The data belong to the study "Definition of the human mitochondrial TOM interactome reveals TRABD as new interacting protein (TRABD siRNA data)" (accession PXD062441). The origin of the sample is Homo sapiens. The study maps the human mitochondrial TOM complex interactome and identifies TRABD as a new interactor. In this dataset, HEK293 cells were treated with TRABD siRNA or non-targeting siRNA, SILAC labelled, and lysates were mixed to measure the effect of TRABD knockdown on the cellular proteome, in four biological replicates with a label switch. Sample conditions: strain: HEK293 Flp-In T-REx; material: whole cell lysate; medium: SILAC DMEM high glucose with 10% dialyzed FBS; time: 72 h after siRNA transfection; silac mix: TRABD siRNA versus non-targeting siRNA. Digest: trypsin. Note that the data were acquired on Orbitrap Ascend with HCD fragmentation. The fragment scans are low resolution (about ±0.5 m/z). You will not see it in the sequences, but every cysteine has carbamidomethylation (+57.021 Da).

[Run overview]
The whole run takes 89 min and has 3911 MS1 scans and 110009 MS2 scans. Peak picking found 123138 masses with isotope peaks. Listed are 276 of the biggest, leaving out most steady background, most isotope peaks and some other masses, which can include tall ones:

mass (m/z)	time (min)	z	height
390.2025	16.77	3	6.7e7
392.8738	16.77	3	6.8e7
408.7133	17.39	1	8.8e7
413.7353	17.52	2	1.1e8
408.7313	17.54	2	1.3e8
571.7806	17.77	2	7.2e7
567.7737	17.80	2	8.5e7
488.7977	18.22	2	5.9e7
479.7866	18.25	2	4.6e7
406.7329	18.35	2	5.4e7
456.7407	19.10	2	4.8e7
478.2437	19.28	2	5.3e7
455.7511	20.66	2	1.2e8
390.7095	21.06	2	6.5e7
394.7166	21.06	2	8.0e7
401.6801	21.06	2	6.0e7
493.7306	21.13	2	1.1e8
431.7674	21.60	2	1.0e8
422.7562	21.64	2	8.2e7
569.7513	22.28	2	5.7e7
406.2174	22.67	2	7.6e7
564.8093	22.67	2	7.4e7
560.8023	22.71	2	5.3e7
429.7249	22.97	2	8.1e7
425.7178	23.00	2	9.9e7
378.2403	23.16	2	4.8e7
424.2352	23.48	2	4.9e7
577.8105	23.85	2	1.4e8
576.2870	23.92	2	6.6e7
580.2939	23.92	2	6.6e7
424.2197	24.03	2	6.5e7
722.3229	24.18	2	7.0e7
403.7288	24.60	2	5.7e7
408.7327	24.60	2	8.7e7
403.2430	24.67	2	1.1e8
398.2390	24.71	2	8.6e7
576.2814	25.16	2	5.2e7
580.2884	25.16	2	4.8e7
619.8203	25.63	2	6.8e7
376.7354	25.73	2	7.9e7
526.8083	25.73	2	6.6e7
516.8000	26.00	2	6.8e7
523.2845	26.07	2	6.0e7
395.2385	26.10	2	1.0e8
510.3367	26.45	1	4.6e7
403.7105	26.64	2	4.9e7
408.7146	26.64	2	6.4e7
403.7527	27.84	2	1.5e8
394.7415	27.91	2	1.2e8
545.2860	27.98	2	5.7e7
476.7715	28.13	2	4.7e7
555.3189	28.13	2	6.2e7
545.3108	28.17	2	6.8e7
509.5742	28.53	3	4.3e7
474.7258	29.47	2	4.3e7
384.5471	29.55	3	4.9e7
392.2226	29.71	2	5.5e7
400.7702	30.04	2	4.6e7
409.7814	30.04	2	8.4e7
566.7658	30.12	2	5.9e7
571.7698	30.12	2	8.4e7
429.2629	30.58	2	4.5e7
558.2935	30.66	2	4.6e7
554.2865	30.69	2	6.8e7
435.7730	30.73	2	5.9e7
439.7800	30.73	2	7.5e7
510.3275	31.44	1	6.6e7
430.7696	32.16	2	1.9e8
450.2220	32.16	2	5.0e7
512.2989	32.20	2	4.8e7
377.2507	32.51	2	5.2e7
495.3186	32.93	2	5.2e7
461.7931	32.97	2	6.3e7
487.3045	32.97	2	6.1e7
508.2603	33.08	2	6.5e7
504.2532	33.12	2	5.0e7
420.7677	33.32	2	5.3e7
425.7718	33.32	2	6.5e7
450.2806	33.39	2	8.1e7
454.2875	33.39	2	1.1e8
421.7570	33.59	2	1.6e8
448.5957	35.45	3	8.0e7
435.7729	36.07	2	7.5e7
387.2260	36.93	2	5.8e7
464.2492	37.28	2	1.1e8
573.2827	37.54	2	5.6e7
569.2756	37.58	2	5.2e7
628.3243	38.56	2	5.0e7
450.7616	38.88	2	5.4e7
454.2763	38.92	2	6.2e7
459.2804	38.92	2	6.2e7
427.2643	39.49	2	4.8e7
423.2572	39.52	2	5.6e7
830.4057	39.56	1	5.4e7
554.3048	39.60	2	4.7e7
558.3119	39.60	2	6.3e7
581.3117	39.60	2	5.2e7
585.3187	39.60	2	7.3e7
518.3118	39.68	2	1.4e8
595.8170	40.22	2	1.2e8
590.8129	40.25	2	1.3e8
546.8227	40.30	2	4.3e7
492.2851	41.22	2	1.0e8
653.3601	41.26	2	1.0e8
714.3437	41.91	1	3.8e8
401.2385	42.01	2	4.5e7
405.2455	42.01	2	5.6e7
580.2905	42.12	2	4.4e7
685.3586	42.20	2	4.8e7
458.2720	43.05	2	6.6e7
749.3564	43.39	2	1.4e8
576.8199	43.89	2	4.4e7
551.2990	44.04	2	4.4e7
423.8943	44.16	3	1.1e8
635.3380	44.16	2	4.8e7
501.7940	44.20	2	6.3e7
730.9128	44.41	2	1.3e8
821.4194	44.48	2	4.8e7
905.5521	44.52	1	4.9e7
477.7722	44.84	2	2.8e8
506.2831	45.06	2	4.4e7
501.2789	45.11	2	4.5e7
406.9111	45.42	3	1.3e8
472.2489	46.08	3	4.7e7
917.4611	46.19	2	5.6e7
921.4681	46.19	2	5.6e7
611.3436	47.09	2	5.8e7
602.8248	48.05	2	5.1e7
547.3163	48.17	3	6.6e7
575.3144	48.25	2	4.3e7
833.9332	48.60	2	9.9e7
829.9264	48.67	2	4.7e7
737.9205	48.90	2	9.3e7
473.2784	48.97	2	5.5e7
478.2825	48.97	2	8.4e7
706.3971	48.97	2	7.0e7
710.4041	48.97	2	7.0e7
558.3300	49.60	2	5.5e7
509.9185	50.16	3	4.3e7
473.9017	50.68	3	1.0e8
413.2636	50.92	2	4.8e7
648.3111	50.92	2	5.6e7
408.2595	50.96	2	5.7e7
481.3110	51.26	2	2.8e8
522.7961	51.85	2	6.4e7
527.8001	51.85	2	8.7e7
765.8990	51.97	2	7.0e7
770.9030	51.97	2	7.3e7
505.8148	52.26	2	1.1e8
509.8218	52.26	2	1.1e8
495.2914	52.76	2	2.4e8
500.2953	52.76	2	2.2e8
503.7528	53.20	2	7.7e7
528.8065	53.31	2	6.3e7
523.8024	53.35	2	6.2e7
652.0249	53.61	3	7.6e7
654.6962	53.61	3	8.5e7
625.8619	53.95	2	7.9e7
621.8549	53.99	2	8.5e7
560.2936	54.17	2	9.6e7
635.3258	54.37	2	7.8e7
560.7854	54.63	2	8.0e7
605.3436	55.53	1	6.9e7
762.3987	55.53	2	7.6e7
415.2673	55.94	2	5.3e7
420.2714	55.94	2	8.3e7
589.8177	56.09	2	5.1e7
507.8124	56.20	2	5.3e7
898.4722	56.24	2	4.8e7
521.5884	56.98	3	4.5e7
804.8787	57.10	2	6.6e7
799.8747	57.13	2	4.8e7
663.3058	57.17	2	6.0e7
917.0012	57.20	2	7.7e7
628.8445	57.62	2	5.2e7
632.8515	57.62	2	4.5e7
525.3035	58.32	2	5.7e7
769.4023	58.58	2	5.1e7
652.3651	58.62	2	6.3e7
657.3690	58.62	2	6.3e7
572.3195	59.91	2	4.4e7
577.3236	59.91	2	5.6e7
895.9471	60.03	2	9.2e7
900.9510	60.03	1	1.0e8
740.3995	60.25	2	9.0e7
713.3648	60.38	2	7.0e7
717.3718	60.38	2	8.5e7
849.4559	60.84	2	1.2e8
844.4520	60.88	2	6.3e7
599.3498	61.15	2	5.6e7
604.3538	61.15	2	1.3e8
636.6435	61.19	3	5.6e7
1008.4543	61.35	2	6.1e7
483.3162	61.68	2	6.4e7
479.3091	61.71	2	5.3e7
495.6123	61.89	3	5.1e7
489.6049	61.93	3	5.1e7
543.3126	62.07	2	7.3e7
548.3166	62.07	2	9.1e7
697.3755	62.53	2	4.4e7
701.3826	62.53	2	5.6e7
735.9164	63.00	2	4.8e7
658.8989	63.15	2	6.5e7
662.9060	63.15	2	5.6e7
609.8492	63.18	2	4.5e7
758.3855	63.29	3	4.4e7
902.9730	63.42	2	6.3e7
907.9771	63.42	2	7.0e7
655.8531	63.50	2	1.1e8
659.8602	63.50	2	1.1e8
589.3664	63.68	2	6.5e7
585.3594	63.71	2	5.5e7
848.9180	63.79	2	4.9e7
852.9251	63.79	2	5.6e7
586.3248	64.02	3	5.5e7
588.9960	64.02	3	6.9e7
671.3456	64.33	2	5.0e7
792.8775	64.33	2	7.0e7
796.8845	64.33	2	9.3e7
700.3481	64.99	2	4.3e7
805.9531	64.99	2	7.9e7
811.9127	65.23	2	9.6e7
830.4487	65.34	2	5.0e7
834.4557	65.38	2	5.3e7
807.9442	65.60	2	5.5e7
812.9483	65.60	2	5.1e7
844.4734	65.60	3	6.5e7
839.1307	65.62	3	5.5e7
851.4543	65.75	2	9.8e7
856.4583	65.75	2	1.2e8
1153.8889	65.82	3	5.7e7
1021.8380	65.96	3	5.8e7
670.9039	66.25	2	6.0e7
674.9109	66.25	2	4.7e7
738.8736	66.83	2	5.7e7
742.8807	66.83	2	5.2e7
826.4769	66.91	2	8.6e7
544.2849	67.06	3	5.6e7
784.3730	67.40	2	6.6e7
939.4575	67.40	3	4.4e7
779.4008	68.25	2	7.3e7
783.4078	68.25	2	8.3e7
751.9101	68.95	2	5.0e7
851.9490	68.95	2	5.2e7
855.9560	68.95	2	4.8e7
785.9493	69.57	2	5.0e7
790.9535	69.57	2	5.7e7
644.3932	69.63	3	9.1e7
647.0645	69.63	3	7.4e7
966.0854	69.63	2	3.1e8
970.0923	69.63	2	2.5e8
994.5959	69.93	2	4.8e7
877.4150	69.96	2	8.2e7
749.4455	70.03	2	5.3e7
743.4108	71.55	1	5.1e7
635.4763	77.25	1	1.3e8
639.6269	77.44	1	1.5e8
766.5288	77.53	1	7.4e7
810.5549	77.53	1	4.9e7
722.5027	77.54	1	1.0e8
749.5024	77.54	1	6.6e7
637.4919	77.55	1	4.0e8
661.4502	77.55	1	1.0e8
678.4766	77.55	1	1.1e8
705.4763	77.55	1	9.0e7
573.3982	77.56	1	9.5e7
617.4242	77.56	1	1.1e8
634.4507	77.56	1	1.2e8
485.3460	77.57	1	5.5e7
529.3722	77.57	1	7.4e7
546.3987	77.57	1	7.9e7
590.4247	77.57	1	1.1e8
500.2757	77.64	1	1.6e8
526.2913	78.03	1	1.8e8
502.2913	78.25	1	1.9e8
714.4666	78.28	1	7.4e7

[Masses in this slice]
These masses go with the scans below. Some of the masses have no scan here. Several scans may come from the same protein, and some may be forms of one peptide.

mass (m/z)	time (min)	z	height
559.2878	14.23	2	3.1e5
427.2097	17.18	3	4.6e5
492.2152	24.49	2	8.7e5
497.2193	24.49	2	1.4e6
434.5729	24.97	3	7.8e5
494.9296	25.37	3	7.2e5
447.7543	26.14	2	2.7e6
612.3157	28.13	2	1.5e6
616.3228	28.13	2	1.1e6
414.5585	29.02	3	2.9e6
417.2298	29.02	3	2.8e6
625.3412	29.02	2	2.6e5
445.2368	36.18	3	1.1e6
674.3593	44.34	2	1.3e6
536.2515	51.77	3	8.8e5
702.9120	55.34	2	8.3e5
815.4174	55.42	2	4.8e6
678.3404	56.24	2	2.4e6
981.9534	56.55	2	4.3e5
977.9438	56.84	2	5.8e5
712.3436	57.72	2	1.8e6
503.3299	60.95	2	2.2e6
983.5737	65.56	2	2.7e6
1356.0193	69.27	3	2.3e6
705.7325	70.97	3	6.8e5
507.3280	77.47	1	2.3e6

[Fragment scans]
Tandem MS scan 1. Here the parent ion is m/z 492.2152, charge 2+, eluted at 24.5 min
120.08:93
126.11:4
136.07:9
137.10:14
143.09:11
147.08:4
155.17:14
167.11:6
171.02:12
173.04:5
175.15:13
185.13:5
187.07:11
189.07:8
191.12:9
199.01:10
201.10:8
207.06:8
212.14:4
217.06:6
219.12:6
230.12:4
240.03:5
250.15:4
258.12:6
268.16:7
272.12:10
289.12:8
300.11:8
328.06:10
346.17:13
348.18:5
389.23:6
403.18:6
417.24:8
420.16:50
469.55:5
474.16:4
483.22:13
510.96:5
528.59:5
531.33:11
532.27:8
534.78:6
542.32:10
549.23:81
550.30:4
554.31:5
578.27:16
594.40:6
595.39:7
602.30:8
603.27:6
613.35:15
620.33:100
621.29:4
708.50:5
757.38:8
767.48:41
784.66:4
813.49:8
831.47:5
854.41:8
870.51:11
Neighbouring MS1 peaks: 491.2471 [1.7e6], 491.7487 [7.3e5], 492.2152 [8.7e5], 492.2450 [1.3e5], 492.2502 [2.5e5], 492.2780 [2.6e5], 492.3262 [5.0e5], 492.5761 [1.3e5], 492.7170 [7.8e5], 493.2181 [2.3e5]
Matched peaks:
- 620.33: y5
- 120.08: immonium F
- 549.23: y4
- 420.16: y3
- 767.48: y6
- 483.22: p-H2O 2+
- 346.17: b3-H2O
- 175.15: y1
- 531.33: y4-H2O
- 272.12: y2-NH3
- 199.01: b2-H2O
- 854.41: y7
- 417.24: b4-H2O
- 189.07: a2
- 602.30: y5-H2O
- 289.12: y2
- 403.18: y3-NH3
- 217.06: b2
- 550.30: y4 isotope
- 621.29: y5 isotope
Proposed peptide: ESFAEMNR
Confidence in the match: very high
Protein: Cytochrome c oxidase subunit 4 isoform 1, mitochondrial (COX4I1, P13073)

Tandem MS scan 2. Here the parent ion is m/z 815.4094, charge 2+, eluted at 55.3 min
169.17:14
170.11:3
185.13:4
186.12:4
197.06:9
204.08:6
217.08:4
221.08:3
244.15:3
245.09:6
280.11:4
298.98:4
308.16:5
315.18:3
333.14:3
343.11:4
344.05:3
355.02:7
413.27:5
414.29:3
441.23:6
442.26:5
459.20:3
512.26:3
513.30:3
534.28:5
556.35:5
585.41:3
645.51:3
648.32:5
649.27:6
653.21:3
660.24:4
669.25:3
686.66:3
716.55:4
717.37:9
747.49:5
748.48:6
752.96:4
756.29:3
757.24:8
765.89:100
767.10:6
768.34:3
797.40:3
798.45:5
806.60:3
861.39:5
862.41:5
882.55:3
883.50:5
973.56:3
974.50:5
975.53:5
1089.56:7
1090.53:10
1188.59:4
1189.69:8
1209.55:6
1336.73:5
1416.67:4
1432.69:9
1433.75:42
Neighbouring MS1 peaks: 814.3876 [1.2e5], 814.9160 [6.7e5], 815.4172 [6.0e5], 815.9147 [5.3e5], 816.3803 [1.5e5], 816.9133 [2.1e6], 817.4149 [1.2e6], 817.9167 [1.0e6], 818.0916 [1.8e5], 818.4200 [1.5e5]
Matched peaks:
- 765.89: y14 2+
- 1433.75: y13
- 169.17: a2
- 1090.53: y10
- 717.37: y13 2+
- 197.06: b2
- 1189.69: y11
- 441.23: b4
- 204.08: y2
- 975.53: y9
- 747.49: y7
- 862.41: y8
- 534.28: y5
- 413.27: a4
- 883.50: b8
- 1336.73: y12
- 648.32: y6
- 1416.67: y13-NH3
- 186.12: y2-H2O
- 806.60: p-H2O 2+
- 512.26: a5
- 315.18: y3-H2O
- 333.14: y3
Proposed peptide: VPPFVDLN[Deamidated]VNSNEGK
Confidence in the match: moderate
Alternative assignments: VPPFVDLNVN[Deamidated]SNEGK - very low
The fragments leave the site open.
Protein: ATP-dependent RNA helicase DDX18 (DDX18, Q9NVP1)

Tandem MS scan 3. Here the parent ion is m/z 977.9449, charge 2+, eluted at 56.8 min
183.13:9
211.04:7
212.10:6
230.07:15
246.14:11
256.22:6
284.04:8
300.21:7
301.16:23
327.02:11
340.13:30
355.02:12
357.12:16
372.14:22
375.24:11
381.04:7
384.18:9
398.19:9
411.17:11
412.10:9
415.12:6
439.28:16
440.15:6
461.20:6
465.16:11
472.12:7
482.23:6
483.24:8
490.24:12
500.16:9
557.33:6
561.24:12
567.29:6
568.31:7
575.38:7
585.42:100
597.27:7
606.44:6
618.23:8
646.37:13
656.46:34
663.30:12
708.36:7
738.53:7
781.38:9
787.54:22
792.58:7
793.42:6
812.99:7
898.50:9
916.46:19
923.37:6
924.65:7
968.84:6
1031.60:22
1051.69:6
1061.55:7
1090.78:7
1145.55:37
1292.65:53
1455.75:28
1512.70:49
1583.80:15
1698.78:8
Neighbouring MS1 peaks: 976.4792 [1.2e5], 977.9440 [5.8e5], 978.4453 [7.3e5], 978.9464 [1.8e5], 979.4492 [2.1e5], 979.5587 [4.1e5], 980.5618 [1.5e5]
Matched peaks:
- 585.42: y5
- 1292.65: y11
- 1512.70: y13
- 1145.55: y10
- 656.46: y6
- 1455.75: y12
- 787.54: y7
- 372.14: b4
- 1031.60: y9
- 916.46: y8
- 1583.80: y14
- 646.37: b7-NH3
- 355.02: b4-NH3
- 663.30: b7
- 246.14: y2
- 375.24: y3
- 500.16: b6
- 898.50: y8-H2O
- 483.24: b6-NH3
- 1698.78: y15
- 472.12: a6
- 792.58: y14 2+
- 568.31: y5-NH3
- 567.29: y5-H2O
- 482.23: b6-H2O
- 415.12: a5
Proposed peptide: AANDAGYFNDEMAPIEVK
Confidence in the match: very high
Protein: 3-ketoacyl-CoA thiolase, mitochondrial (ACAA2, P42765)

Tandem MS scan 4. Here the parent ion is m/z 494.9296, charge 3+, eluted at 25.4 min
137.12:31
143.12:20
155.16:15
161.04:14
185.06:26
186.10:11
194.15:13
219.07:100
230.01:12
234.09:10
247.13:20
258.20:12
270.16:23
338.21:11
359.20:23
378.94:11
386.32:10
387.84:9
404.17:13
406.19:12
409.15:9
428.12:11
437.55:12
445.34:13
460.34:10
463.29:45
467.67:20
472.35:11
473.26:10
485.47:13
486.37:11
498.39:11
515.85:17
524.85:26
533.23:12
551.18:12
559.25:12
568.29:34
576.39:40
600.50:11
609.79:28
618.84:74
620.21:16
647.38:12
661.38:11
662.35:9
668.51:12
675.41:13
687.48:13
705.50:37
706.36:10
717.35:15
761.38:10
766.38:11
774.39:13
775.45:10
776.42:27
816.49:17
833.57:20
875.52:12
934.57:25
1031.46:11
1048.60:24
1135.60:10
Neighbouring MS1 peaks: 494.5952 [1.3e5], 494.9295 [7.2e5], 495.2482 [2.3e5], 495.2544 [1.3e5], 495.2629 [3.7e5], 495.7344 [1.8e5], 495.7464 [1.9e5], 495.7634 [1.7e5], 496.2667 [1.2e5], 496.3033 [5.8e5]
Matched peaks:
- 219.07: a2
- 618.84: y11 2+
- 463.29: y4
- 576.39: y5
- 705.50: y6
- 568.29: y10 2+
- 137.12: y1-H2O
- 524.85: y9 2+
- 934.57: y8
- 1048.60: y9
- 270.16: y2
- 833.57: y7
- 247.13: b2
- 816.49: y7-NH3
- 155.16: y1
- 687.48: y6-H2O
- 445.34: y4-H2O or b8-H2O 2+
- 406.19: y3
- 668.51: y12 2+
- 1135.60: y10
- 706.36: y6 isotope
Proposed peptide: FVTSNTQELGK[Label:13C(6)15N(2)]DK[Label:13C(6)15N(2)]
Confidence in the match: very high
Protein: Serrate RNA effector molecule homolog (SRRT, Q9BXP5)

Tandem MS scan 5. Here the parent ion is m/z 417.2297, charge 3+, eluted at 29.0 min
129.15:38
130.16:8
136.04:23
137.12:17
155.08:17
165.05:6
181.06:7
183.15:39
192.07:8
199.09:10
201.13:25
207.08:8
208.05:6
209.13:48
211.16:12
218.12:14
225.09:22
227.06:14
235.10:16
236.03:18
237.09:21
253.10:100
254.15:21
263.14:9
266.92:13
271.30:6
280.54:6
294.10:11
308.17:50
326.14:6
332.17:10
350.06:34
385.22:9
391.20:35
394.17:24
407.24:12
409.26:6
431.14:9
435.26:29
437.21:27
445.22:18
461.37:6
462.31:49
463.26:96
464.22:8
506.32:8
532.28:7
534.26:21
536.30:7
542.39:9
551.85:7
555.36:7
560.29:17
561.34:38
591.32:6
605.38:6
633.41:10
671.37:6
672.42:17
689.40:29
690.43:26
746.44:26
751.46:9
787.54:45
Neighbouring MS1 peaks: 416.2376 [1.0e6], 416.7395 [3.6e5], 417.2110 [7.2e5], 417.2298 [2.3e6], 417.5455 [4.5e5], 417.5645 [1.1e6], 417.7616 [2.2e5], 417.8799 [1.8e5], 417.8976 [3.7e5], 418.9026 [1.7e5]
Matched peaks:
- 253.10: b2
- 463.26: b4
- 462.31: y4
- 787.54: y7
- 561.34: y5
- 391.20: y3
- 350.06: b3
- 435.26: a4
- 689.40: b6
- 394.17: y7 2+
- 225.09: a2
- 445.22: b4-H2O or y4-NH3
- 560.29: b5
- 672.42: y6-H2O
- 155.08: y1
- 235.10: b2-H2O
- 332.17: b3-H2O
- 464.22: b4 isotope
- 671.37: b6-H2O
Proposed peptide: DHPLPEVAHVK[Label:13C(6)15N(2)]
Confidence in the match: very high
Protein: Cytochrome c oxidase subunit 4 isoform 1, mitochondrial (COX4I1, P13073)

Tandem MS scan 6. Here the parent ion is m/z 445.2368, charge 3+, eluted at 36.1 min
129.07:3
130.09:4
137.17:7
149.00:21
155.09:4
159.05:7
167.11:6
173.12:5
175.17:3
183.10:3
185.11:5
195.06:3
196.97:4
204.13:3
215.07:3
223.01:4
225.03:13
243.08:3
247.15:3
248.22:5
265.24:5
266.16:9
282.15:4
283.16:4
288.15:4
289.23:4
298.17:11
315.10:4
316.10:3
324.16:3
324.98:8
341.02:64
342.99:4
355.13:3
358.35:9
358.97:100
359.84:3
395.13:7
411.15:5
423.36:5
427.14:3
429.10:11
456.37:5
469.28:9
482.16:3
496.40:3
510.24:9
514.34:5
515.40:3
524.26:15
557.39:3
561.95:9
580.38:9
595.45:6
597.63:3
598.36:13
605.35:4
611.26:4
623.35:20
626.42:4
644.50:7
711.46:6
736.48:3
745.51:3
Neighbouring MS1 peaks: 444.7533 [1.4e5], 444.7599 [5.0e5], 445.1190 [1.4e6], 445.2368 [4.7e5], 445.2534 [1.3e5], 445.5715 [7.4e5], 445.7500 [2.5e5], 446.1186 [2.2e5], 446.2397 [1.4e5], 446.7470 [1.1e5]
Matched peaks:
- 623.35: b6
- 524.26: b5
- 598.36: y4
- 469.28: y3
- 580.38: y4-H2O
- 266.16: y2-NH3
- 395.13: b4
- 137.17: y1-H2O
- 159.05: immonium W
- 711.46: y5
- 265.24: y2-H2O
- 173.12: a2
- 155.09: y1
- 183.10: b2-H2O
- 736.48: b7
Proposed peptide: ISHGEVLEWQK[Label:13C(6)15N(2)]
Confidence in the match: very high
Protein: Serrate RNA effector molecule homolog (SRRT, Q9BXP5)

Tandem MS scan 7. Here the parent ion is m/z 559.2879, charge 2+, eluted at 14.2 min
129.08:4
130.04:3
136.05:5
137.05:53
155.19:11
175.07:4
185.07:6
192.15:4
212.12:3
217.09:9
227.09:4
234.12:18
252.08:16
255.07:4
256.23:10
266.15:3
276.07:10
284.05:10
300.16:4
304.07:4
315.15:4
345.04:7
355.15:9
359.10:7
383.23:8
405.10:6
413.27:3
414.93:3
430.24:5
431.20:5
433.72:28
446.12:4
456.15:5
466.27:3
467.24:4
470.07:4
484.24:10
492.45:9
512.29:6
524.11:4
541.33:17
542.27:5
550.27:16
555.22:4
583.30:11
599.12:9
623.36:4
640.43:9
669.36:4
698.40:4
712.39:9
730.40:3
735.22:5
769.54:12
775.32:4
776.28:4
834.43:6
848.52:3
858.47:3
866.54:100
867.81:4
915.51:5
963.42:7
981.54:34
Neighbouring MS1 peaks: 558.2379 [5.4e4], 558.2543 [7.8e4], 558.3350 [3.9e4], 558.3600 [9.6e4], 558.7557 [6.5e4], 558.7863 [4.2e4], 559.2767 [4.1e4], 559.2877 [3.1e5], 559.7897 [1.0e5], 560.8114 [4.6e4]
Matched peaks:
- 866.54: y7
- 137.05: y1-H2O
- 981.54: y8
- 433.72: y7 2+
- 234.12: b2-H2O
- 252.08: b2
- 550.27: p-H2O 2+
- 769.54: y6
- 155.19: y1
- 284.05: y2
- 640.43: y5
- 383.23: y3
- 512.29: y4
- 834.43: b7
- 623.36: y5-NH3
- 266.15: y2-H2O
- 848.52: y7-H2O
Proposed peptide: K[Label:13C(6)15N(2)]DPEQEVEK[Label:13C(6)15N(2)]
Confidence in the match: very high
Protein: Serrate RNA effector molecule homolog (SRRT, Q9BXP5)

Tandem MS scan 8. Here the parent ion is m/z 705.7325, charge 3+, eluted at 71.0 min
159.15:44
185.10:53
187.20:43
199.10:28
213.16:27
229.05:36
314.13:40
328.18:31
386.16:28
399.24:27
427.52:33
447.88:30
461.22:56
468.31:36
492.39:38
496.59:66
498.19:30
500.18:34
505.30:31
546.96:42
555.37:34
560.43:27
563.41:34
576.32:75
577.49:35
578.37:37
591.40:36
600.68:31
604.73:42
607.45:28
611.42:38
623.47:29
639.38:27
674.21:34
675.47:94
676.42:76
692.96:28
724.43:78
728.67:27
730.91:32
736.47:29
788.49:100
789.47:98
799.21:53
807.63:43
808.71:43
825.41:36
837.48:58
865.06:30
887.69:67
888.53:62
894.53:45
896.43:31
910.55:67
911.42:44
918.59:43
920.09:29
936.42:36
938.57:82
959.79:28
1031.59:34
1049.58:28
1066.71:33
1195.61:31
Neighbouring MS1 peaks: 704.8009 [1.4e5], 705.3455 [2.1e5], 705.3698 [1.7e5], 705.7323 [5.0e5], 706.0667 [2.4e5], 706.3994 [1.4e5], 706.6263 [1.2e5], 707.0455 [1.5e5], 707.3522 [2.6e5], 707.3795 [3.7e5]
Matched peaks:
- 938.57: y9
- 724.43: y7
- 837.48: y8
- 314.13: b3
- 936.42: b8
- 1066.71: y10
- 1049.58: b9
Proposed peptide: ELAK[Label:13C(6)15N(2)]VEEEIQTLSQVLAAK[Label:13C(6)15N(2)]
Confidence in the match: moderate
Protein: Tumor protein D52 (TPD52, P55327), if the peptide is right

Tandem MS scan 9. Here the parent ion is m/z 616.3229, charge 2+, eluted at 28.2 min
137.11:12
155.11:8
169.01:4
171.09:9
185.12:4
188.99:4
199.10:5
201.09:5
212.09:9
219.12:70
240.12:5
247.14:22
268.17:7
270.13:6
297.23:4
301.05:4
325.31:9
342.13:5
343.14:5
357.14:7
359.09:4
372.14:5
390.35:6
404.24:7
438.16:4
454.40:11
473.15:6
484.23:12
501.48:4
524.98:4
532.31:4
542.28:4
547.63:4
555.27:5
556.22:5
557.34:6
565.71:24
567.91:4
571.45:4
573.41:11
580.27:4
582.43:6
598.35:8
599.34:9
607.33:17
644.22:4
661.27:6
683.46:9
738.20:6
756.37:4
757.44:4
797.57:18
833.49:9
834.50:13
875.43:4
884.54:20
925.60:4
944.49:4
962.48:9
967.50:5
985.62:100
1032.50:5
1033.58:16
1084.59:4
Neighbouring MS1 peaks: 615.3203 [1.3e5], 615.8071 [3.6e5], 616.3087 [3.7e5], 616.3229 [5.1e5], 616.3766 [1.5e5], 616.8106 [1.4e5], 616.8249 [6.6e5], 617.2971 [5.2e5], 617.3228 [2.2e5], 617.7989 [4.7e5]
Against scan 4, this peptide measures about 251.14 Da lighter. Recurring here: scan 4's b2 and y1. Moved by the same mass: scan 4's y4 to 212.09 (y2 here), y5 to 325.31 (y3 here), y6 to 454.40 (y4 here), y7 to 582.43 (y5 here), y8 to 683.46 (y6 here).
Matched peaks:
- 985.62: y9
- 219.12: a2
- 247.14: b2
- 884.54: y8
- 797.57: y7
- 607.33: p-H2O 2+
- 137.11: y1-H2O
- 454.40: y4
- 325.31: y3
- 683.46: y6
- 212.09: y2
- 155.11: y1
- 582.43: y5
- 967.50: y9-H2O
- 532.31: b5-NH3
- 1084.59: y10
Proposed peptide: FVTSNTQELGK[Label:13C(6)15N(2)]
Confidence in the match: very high
Protein: Serrate RNA effector molecule homolog (SRRT, Q9BXP5)

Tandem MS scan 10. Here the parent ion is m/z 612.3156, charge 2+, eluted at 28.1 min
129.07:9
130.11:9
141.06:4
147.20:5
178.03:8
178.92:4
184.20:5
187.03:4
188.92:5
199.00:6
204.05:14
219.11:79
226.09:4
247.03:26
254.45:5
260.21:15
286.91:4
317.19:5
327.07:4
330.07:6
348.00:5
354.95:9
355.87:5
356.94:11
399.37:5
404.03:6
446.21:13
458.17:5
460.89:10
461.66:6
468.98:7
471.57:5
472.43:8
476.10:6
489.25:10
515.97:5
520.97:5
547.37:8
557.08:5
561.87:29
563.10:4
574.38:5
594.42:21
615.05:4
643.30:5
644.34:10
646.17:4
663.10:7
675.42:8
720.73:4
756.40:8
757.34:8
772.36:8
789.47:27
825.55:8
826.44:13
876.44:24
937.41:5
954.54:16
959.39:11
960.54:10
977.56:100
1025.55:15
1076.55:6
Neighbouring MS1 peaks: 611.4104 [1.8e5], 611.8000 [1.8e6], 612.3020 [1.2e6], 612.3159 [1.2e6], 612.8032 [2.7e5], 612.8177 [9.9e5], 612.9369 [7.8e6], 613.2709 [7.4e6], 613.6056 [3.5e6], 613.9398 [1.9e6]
Against scan 9, this peptide measures about 8.01 Da lighter. Recurring here: that scan's b2. Shifted by that mass: scan 9's y1 to 147.20, y2 to 204.05, y3 to 317.19, y4 to 446.21, y5 to 574.38.
Matched peaks:
- 977.56: y9
- 219.11: a2
- 789.47: y7
- 247.03: b2
- 876.44: y8
- 204.05: y2
- 446.21: y4
- 959.39: y9-H2O
- 489.25: y9 2+
- 130.11: y1-NH3
- 129.07: y1-H2O
- 675.42: y6
- 772.36: y7-NH3
- 330.07: b3-H2O
- 1076.55: y10
- 317.19: y3
- 574.38: y5
- 348.00: b3
- 147.20: y1
- 187.03: y2-NH3
Proposed peptide: FVTSNTQELGK
Confidence in the match: very high
Protein: Serrate RNA effector molecule homolog (SRRT, Q9BXP5)

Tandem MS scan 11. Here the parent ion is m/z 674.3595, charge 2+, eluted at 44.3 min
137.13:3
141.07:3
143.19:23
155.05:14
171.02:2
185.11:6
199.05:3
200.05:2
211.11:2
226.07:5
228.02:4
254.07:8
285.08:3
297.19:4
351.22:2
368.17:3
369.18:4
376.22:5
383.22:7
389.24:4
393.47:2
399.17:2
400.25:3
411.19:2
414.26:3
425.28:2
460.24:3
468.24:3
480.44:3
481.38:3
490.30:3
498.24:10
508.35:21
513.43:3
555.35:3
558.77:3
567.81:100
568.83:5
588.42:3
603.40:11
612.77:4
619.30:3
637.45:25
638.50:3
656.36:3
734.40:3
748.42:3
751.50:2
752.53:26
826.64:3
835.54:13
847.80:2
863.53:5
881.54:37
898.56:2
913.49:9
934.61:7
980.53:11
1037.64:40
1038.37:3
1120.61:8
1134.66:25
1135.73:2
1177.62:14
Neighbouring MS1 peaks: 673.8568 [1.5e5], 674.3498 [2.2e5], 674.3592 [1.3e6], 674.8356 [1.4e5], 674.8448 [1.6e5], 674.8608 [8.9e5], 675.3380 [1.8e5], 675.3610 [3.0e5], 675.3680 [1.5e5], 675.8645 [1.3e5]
Matched peaks:
- 567.81: y10 2+
- 1037.64: y9
- 881.54: y7
- 752.53: y6
- 1134.66: y10
- 637.45: y5
- 143.19: b2
- 508.35: y4
- 980.53: y8
- 603.40: y11 2+
- 185.11: y1
- 863.53: y7-H2O
- 368.17: b5
- 638.50: y5 isotope
- 734.40: y6-H2O
Proposed peptide: AAAPGVEDEPLLR[Label:13C(6)15N(4)]
Confidence in the match: very high
Protein: Ribonucleoside-diphosphate reductase subunit M2 (RRM2, P31350)

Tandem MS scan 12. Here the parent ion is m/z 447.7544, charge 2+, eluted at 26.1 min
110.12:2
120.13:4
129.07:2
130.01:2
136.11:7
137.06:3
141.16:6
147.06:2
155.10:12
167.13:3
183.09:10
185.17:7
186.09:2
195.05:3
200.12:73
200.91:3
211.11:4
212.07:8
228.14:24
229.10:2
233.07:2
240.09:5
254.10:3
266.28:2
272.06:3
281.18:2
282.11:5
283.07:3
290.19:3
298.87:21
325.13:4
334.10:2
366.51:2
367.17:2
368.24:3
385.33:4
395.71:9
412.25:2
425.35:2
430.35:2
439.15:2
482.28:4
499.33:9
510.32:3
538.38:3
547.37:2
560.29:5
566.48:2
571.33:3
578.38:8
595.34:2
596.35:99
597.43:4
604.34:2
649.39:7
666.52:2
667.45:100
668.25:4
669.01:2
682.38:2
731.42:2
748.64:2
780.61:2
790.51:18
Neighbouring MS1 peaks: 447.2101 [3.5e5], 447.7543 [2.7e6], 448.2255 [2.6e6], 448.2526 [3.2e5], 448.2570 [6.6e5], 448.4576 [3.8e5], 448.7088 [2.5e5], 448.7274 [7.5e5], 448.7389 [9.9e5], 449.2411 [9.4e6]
Matched peaks:
- 667.45: y6
- 596.35: y5
- 200.12: a2
- 228.14: b2
- 298.87: y5 2+
- 499.33: y4
- 578.38: y5-H2O
- 185.17: y1
- 649.39: y6-H2O
- 282.11: b3-NH3
- 211.11: b2-NH3
- 668.25: y6 isotope
- 597.43: y5 isotope
- 385.33: y3
- 272.06: y2
- 254.10: y2-H2O
- 167.13: y1-H2O
- 510.32: b5
- 595.34: a6
- 367.17: y3-H2O
Proposed peptide: NIAPNISR[Label:13C(6)15N(4)]
Confidence in the match: very high
Protein: Serrate RNA effector molecule homolog (SRRT, Q9BXP5)

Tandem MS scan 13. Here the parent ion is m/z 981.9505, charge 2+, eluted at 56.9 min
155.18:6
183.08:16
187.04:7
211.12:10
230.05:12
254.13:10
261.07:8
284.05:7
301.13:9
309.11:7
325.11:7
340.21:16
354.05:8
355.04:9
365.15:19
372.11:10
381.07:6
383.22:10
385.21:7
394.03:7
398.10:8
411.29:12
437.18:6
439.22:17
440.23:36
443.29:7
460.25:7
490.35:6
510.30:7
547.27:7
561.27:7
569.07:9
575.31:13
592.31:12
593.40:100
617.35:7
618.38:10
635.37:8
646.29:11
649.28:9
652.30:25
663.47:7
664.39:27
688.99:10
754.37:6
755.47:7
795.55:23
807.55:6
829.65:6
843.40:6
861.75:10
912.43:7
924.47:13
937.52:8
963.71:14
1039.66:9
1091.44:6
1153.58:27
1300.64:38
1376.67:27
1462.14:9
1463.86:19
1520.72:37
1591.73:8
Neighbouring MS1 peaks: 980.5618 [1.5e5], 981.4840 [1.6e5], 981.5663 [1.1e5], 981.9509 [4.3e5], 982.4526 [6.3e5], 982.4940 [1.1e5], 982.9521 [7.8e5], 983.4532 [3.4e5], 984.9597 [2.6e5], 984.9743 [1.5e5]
Against scan 3, this peptide measures about 8.01 Da heavier. Recurring here: scan 3's b4 and b7. Moved by the same mass: that scan's y2 to 254.13, y3 to 383.22, y5 to 593.40, y6 to 664.39, y7 to 795.55.
Matched peaks:
- 593.40: y5
- 1300.64: y11
- 1520.72: y13
- 1153.58: y10
- 664.39: y6
- 795.55: y7
- 1463.86: y12
- 365.15: y3-H2O
- 575.31: y5-H2O
- 924.47: y8
- 646.29: b7-NH3
- 383.22: y3
- 254.13: y2
- 372.11: b4
- 355.04: b4-NH3
- 1039.66: y9
- 937.52: y17-H2O 2+
- 635.37: a7
- 1591.73: y14
- 354.05: b4-H2O
- 663.47: b7
- 443.29: b5
- 155.18: y1
Proposed peptide: AANDAGYFNDEMAPIEVK[Label:13C(6)15N(2)]
Confidence in the match: very high
Protein: 3-ketoacyl-CoA thiolase, mitochondrial (ACAA2, P42765)

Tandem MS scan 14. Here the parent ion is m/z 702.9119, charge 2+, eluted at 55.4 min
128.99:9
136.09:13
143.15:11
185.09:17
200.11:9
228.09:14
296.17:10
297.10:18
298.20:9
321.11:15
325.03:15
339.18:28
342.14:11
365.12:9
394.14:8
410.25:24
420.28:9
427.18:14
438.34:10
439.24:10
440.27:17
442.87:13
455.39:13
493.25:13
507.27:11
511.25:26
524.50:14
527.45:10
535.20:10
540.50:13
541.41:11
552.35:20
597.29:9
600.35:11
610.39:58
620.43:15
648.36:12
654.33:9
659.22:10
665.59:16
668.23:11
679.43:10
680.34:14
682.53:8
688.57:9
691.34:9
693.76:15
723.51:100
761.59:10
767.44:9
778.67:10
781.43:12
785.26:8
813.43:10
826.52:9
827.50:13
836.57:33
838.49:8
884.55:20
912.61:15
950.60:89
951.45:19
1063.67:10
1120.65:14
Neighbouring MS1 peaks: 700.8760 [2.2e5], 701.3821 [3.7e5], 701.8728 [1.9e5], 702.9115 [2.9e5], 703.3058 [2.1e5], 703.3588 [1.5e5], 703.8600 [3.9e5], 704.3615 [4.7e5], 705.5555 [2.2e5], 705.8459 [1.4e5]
Matched peaks:
- 723.51: y7
- 950.60: y9
- 610.39: y6
- 836.57: y8
- 339.18: y3
- 511.25: y5
- 552.35: b6-NH3
- 951.45: y9 isotope
- 440.27: y4
- 185.09: y1
- 1120.65: y11
- 455.39: b5
- 143.15: a2
- 342.14: b4
- 438.34: b5-NH3
- 1063.67: y10
- 682.53: b7
Proposed peptide: LGNGINIIVATPGR[Label:13C(6)15N(4)]
Confidence in the match: very high
Protein: ATP-dependent RNA helicase DDX18 (DDX18, Q9NVP1)

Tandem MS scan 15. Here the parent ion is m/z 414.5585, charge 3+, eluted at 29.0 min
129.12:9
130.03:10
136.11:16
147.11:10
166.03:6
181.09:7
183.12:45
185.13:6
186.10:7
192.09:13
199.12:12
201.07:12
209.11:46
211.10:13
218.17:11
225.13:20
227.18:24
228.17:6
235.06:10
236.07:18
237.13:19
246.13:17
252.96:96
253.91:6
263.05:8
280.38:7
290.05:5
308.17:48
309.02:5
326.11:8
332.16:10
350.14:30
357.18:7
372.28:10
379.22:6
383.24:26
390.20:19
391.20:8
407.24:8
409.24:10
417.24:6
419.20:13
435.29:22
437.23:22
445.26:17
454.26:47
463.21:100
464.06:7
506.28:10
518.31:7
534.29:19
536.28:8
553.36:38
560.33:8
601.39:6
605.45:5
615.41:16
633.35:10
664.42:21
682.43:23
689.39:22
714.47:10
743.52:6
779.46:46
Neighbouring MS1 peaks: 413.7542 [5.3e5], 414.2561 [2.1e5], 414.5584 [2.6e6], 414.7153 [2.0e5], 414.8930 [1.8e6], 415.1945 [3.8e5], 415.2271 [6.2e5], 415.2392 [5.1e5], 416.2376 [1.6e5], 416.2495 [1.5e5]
Compared with scan 5, this peptide measures about 8.01 Da lighter. Shared peaks include scan 5's b2, b3, b4, b5 and b6. Shifted by that mass: scan 5's y1 to 147.11, y3 to 383.24, y4 to 454.26, y5 to 553.36, y7 to 779.46.
Matched peaks:
- 463.21: b4
- 252.96: b2
- 454.26: y4
- 779.46: y7
- 553.36: y5
- 350.14: b3
- 383.24: y3
- 682.43: y6
- 437.23: y4-NH3
- 689.39: b6
- 664.42: y6-H2O
- 225.13: a2
- 390.20: y7 2+
- 445.26: b4-H2O
- 246.13: y2
- 192.09: y3 2+
- 235.06: b2-H2O
- 147.11: y1
- 332.16: b3-H2O
- 129.12: y1-H2O
- 560.33: b5
- 536.28: y5-NH3
- 464.06: b4 isotope
Proposed peptide: DHPLPEVAHVK
Confidence in the match: very high
Protein: Cytochrome c oxidase subunit 4 isoform 1, mitochondrial (COX4I1, P13073)

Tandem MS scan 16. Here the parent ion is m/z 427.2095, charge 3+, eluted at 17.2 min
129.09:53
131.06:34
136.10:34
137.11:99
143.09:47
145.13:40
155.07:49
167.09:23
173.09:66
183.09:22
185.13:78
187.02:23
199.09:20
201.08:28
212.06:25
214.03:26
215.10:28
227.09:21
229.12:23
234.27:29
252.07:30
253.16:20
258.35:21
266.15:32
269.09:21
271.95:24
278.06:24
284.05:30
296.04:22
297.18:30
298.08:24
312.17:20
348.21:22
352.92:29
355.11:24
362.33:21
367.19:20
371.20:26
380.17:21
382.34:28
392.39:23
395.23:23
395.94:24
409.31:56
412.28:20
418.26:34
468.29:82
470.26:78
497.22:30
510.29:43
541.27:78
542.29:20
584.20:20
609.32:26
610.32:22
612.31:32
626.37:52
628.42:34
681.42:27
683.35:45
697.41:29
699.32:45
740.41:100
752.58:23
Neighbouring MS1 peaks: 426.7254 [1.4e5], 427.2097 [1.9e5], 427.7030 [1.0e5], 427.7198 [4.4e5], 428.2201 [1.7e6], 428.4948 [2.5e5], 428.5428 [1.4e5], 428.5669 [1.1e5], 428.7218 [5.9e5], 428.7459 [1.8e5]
Matched peaks:
- 137.11: y1-H2O
- 468.29: y4
- 155.07: y1
- 683.35: b6
- 266.15: b2-H2O
- 612.31: b5
- 497.22: b4
- 284.05: b2
- 371.20: y3
- 392.39: y7 2+
Proposed peptide: K[Label:13C(6)15N(2)]M[Oxidation]VNDAEPDTK[Label:13C(6)15N(2)]
Confidence in the match: very high
Protein: ATP-dependent RNA helicase DDX18 (DDX18, Q9NVP1)

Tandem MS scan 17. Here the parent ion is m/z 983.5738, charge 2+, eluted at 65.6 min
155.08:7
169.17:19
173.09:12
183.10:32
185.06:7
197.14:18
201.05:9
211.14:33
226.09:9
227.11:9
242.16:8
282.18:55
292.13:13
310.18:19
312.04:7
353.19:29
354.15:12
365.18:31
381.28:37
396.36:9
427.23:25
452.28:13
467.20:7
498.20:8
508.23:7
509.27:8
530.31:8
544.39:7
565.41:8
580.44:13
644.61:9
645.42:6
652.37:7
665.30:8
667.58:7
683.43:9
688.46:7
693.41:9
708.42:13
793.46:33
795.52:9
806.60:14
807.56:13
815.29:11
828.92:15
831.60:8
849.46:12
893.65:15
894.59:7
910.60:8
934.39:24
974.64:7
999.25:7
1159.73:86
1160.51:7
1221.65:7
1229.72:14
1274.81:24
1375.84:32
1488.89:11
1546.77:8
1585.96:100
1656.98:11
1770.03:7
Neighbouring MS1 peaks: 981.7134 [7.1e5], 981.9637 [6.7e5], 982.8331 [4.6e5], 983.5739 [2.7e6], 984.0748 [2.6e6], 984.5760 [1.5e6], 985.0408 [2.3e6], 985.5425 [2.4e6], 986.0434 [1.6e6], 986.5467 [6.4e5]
Matched peaks:
- 1585.96: y14
- 1159.73: y10
- 282.18: a3
- 381.28: b4
- 793.46: y14 2+
- 1375.84: y12
- 365.18: y3
- 1274.81: y11
- 310.18: b3
- 169.17: a2
- 197.14: b2
- 828.92: y15 2+
- 806.60: y7
- 452.28: y4
- 580.44: y10 2+
- 292.13: b3-H2O
- 1656.98: y15
- 1488.89: y13
- 693.41: y6
- 565.41: y5
- 974.64: p-H2O 2+
- 155.08: y1
- 1770.03: y16
- 688.46: y12 2+
Proposed peptide: VPLAPITDPQQLQLSPLK[Label:13C(6)15N(2)]
Confidence in the match: very high
Protein: Ribonucleoside-diphosphate reductase subunit M2 (RRM2, P31350)

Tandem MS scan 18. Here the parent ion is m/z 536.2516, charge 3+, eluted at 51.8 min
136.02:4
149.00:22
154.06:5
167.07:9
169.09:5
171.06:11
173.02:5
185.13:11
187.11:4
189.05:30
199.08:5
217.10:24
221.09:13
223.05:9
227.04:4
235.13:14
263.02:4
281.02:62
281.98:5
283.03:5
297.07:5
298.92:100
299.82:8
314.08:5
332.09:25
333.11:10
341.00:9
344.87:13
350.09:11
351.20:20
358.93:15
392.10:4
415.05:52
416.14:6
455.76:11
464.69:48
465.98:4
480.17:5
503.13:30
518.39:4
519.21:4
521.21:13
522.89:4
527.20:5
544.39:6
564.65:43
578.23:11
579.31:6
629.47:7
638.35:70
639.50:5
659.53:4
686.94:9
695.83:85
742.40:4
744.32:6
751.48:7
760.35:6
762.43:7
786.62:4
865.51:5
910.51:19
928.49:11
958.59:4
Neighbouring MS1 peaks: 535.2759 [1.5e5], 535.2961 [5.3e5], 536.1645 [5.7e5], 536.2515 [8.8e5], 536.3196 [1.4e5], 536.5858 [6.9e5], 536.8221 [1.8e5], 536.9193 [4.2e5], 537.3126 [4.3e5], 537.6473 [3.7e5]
Matched peaks:
- 695.83: y11 2+
- 638.35: y10 2+
- 415.05: b8-H2O 2+
- 464.69: y7 2+
- 564.65: y9 2+
- 189.05: a2
- 332.09: b3
- 217.10: b2
- 351.20: y2
- 521.21: y8 2+
- 185.13: y1
- 455.76: y7-H2O 2+
- 928.49: y7
- 686.94: y11-H2O 2+
- 199.08: b2-H2O
- 314.08: b3-H2O
- 136.02: immonium Y
- 742.40: y5-H2O
Proposed peptide: SEDFSLPAYMDR[Label:13C(6)15N(4)]R[Label:13C(6)15N(4)]
Confidence in the match: very high
Protein: Cytochrome c oxidase subunit 4 isoform 1, mitochondrial (COX4I1, P13073)

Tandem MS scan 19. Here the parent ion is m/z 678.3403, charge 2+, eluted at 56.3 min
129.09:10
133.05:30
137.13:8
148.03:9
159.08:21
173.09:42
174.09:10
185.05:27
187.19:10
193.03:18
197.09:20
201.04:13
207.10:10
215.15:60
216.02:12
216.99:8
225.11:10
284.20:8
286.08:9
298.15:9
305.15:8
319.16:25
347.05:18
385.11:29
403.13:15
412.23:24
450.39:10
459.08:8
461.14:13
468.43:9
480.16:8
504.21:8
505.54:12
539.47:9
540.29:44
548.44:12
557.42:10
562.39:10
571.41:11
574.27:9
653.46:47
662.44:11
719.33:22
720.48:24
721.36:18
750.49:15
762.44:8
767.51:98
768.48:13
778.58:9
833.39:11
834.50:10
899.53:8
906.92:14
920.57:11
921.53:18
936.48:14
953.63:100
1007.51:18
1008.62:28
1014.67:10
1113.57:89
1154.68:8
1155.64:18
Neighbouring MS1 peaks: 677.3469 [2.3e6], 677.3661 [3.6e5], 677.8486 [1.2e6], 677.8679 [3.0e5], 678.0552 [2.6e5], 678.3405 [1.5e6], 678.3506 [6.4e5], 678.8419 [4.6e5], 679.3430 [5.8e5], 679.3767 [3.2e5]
Matched peaks:
- 953.63: y7
- 767.51: y6
- 1113.57: y8
- 215.15: a2
- 653.46: y5
- 540.29: y4
- 385.11: b3-H2O
- 185.05: y1
- 412.23: y3
- 159.08: immonium W
- 403.13: b3
- 936.48: y7-NH3
- 768.48: y6 isotope
- 557.42: y8 2+
- 225.11: b2-H2O
- 298.15: y2
Proposed peptide: EICWNLQNIR[Label:13C(6)15N(4)]
Confidence in the match: very high
Protein: Serrate RNA effector molecule homolog (SRRT, Q9BXP5)

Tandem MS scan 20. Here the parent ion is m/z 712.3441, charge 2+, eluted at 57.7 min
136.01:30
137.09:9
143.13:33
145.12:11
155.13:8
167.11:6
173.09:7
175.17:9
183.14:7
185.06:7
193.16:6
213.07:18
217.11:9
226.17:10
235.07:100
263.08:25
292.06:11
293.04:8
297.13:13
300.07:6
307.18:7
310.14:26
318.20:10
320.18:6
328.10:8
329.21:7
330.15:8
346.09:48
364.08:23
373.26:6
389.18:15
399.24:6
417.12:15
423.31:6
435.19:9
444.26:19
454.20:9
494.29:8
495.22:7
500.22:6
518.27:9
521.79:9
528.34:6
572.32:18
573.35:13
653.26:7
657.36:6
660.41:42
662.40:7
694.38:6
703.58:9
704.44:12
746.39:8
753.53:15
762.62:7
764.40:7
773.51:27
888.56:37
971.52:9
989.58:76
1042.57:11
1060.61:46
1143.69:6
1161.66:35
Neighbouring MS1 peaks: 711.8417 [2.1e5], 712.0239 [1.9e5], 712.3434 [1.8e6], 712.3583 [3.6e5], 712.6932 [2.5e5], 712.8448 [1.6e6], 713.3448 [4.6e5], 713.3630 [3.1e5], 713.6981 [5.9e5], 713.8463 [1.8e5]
Matched peaks:
- 235.07: a2
- 989.58: y9
- 346.09: b3-H2O
- 1060.61: y10
- 660.41: y6
- 888.56: y8
- 1161.66: y11
- 773.51: y7
- 263.08: b2
- 364.08: b3
- 444.26: y4
- 572.32: y11-H2O 2+
- 297.13: y3
- 573.35: y5
- 1042.57: y10-H2O
- 226.17: y2
- 435.19: b4
- 971.52: y9-H2O
- 518.27: b5-H2O
- 703.58: p-H2O 2+
- 521.79: y10-H2O 2+
- 155.13: y1
- 746.39: b7-H2O
- 764.40: b7
- 1143.69: y11-H2O
Proposed peptide: DFTATDLSEFAAK[Label:13C(6)15N(2)]
Confidence in the match: very high
Protein: 3-ketoacyl-CoA thiolase, mitochondrial (ACAA2, P42765)

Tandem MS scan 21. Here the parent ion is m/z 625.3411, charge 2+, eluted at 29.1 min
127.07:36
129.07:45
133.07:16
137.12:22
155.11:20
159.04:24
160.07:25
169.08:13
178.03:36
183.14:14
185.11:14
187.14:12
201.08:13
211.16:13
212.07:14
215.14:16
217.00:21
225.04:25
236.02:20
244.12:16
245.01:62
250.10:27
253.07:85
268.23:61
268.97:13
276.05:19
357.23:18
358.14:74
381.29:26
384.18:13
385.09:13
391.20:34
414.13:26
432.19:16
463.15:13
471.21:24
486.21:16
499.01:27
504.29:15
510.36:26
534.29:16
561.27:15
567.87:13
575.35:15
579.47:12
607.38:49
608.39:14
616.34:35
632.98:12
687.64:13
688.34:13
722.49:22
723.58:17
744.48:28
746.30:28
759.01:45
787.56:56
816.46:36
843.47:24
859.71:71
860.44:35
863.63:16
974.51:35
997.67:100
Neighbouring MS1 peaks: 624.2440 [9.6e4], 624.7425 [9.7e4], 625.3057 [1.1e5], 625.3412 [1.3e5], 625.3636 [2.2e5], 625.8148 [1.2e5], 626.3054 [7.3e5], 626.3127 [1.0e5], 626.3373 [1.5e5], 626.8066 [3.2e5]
Same neutral mass as scan 5, in a different charge state and at about the same time. Recurring here: scan 5's b2, b4, y1, y3, y5 and y7.
Matched peaks:
- 997.67: y9
- 253.07: b2
- 859.71: b8
- 787.56: y7
- 616.34: p-H2O 2+
- 391.20: y3
- 225.04: a2
- 137.12: y1-H2O
- 155.11: y1
- 561.27: y5
- 567.87: y10 2+
- 463.15: b4
Proposed peptide: DHPLPEVAHVK[Label:13C(6)15N(2)]
Confidence in the match: very high
Protein: Cytochrome c oxidase subunit 4 isoform 1, mitochondrial (COX4I1, P13073)

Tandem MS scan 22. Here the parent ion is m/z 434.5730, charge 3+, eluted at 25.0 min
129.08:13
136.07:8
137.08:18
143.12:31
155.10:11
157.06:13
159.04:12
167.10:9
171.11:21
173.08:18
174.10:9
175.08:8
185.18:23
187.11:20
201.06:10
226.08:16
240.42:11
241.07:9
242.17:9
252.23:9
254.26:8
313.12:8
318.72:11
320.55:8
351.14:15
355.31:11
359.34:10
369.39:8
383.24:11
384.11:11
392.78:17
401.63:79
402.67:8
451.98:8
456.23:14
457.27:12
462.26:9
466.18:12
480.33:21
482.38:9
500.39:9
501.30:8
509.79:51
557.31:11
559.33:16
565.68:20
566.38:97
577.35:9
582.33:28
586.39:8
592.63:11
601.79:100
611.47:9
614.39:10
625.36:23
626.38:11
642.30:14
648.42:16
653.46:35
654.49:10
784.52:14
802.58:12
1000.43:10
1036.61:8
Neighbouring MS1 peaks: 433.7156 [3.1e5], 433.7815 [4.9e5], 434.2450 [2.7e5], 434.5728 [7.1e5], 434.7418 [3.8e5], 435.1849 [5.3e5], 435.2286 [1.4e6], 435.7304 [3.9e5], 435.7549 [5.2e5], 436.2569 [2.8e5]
Matched peaks:
- 601.79: y10 2+
- 566.38: y9 2+
- 401.63: y6 2+ or y10 3+
- 509.79: y8 2+
- 143.12: a2
- 185.18: y1
- 171.11: b2
- 480.33: y3
- 559.33: b10 2+ or y4-H2O
- 351.14: y2
- 466.18: y7 2+
- 802.58: y6
- 462.26: y3-H2O
- 500.39: b5
- 577.35: y4
Proposed peptide: VALSEPQPER[Label:13C(6)15N(4)]R[Label:13C(6)15N(4)]
Confidence in the match: very high
Protein: Serrate RNA effector molecule homolog (SRRT, Q9BXP5)

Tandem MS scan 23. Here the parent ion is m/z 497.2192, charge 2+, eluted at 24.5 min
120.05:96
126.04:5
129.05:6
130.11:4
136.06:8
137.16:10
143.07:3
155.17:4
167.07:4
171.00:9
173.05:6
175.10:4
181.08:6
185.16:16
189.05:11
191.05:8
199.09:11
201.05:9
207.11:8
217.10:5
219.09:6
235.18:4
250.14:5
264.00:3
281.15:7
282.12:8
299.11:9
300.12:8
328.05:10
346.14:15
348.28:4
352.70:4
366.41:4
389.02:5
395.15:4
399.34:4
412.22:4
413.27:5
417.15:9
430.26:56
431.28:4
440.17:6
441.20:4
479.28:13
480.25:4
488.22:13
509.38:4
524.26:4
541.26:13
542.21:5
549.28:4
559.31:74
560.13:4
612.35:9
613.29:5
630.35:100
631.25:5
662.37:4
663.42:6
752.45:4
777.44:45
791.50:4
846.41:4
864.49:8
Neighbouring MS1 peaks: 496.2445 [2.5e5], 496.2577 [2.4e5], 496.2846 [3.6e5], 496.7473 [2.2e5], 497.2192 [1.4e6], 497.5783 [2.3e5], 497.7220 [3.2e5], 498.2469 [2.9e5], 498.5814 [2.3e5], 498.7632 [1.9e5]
Relative to scan 1, the neutral mass is about 10.01 Da heavier. Shared peaks include that scan's b2. Moved by the same mass: scan 1's y1 to 185.16, y2 to 299.11, y3 to 430.26, y4 to 559.31, y5 to 630.35.
Matched peaks:
- 630.35: y5
- 120.05: immonium F
- 559.31: y4
- 430.26: y3
- 777.44: y6
- 185.16: y1
- 346.14: b3-H2O
- 488.22: p-H2O 2+
- 541.26: y4-H2O
- 189.05: a2
- 199.09: b2-H2O
- 299.11: y2
- 417.15: b4-H2O
- 612.35: y5-H2O
- 864.49: y7
- 217.10: b2
- 631.25: y5 isotope
- 413.27: y3-NH3
- 431.28: y3 isotope
- 412.22: y3-H2O
- 560.13: y4 isotope
- 846.41: y7-H2O
Proposed peptide: ESFAEMNR[Label:13C(6)15N(4)]
Confidence in the match: very high
Protein: Cytochrome c oxidase subunit 4 isoform 1, mitochondrial (COX4I1, P13073)

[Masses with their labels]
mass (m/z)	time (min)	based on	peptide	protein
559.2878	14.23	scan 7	K[Label:13C(6)15N(2)]DPEQEVEK[Label:13C(6)15N(2)]	SRRT
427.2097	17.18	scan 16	K[Label:13C(6)15N(2)]M[Oxidation]VNDAEPDTK[Label:13C(6)15N(2)]	DDX18
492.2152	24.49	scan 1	ESFAEMNR	COX4I1
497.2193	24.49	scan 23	ESFAEMNR[Label:13C(6)15N(4)]	COX4I1
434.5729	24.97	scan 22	VALSEPQPER[Label:13C(6)15N(4)]R[Label:13C(6)15N(4)]	SRRT
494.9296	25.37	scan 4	FVTSNTQELGK[Label:13C(6)15N(2)]DK[Label:13C(6)15N(2)]	SRRT
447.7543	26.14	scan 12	NIAPNISR[Label:13C(6)15N(4)]	SRRT
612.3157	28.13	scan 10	FVTSNTQELGK	SRRT
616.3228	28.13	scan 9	FVTSNTQELGK[Label:13C(6)15N(2)]	SRRT
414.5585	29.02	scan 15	DHPLPEVAHVK	COX4I1
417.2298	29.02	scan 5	DHPLPEVAHVK[Label:13C(6)15N(2)]	COX4I1
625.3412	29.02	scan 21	DHPLPEVAHVK[Label:13C(6)15N(2)]	COX4I1
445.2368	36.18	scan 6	ISHGEVLEWQK[Label:13C(6)15N(2)]	SRRT
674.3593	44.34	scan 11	AAAPGVEDEPLLR[Label:13C(6)15N(4)]	RRM2
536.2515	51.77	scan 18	SEDFSLPAYMDR[Label:13C(6)15N(4)]R[Label:13C(6)15N(4)]	COX4I1
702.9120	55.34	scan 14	LGNGINIIVATPGR[Label:13C(6)15N(4)]	DDX18
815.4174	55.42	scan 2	VPPFVDLN[Deamidated]VNSNEGK (site uncertain)	DDX18
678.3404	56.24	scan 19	EICWNLQNIR[Label:13C(6)15N(4)]	SRRT
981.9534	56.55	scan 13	AANDAGYFNDEMAPIEVK[Label:13C(6)15N(2)]	ACAA2
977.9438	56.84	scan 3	AANDAGYFNDEMAPIEVK	ACAA2
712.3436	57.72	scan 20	DFTATDLSEFAAK[Label:13C(6)15N(2)]	ACAA2
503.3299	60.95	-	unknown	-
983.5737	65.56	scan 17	VPLAPITDPQQLQLSPLK[Label:13C(6)15N(2)]	RRM2
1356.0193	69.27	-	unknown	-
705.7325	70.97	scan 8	ELAK[Label:13C(6)15N(2)]VEEEIQTLSQVLAAK[Label:13C(6)15N(2)] (uncertain)	TPD52, if the peptide is right
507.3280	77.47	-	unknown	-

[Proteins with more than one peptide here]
- Scans 1, 5, 15, 18, 21 and 23: 3 peptides of Cytochrome c oxidase subunit 4 isoform 1, mitochondrial (COX4I1, P13073). These scans cover residues 30-53 and 88-95 of its 169 residues.
- Scans 2, 14 and 16: 3 peptides of ATP-dependent RNA helicase DDX18 (DDX18, Q9NVP1). These scans cover residues 116-126, 298-311 and 617-631 of its 670 residues.
- Scans 3, 13 and 20: 2 peptides of 3-ketoacyl-CoA thiolase, mitochondrial (ACAA2, P42765). These scans cover residues 26-38 and 192-209 of its 397 residues.
- Scans 4, 6, 7, 9, 10, 12, 19 and 22: 7 peptides of Serrate RNA effector molecule homolog (SRRT, Q9BXP5). These scans cover residues 427-434, 450-460, 477-486, 654-664 and 691-712 of its 876 residues.
- Scans 11 and 17: 2 peptides of Ribonucleoside-diphosphate reductase subunit M2 (RRM2, P31350). These scans cover residues 6-23 and 62-74 of its 389 residues.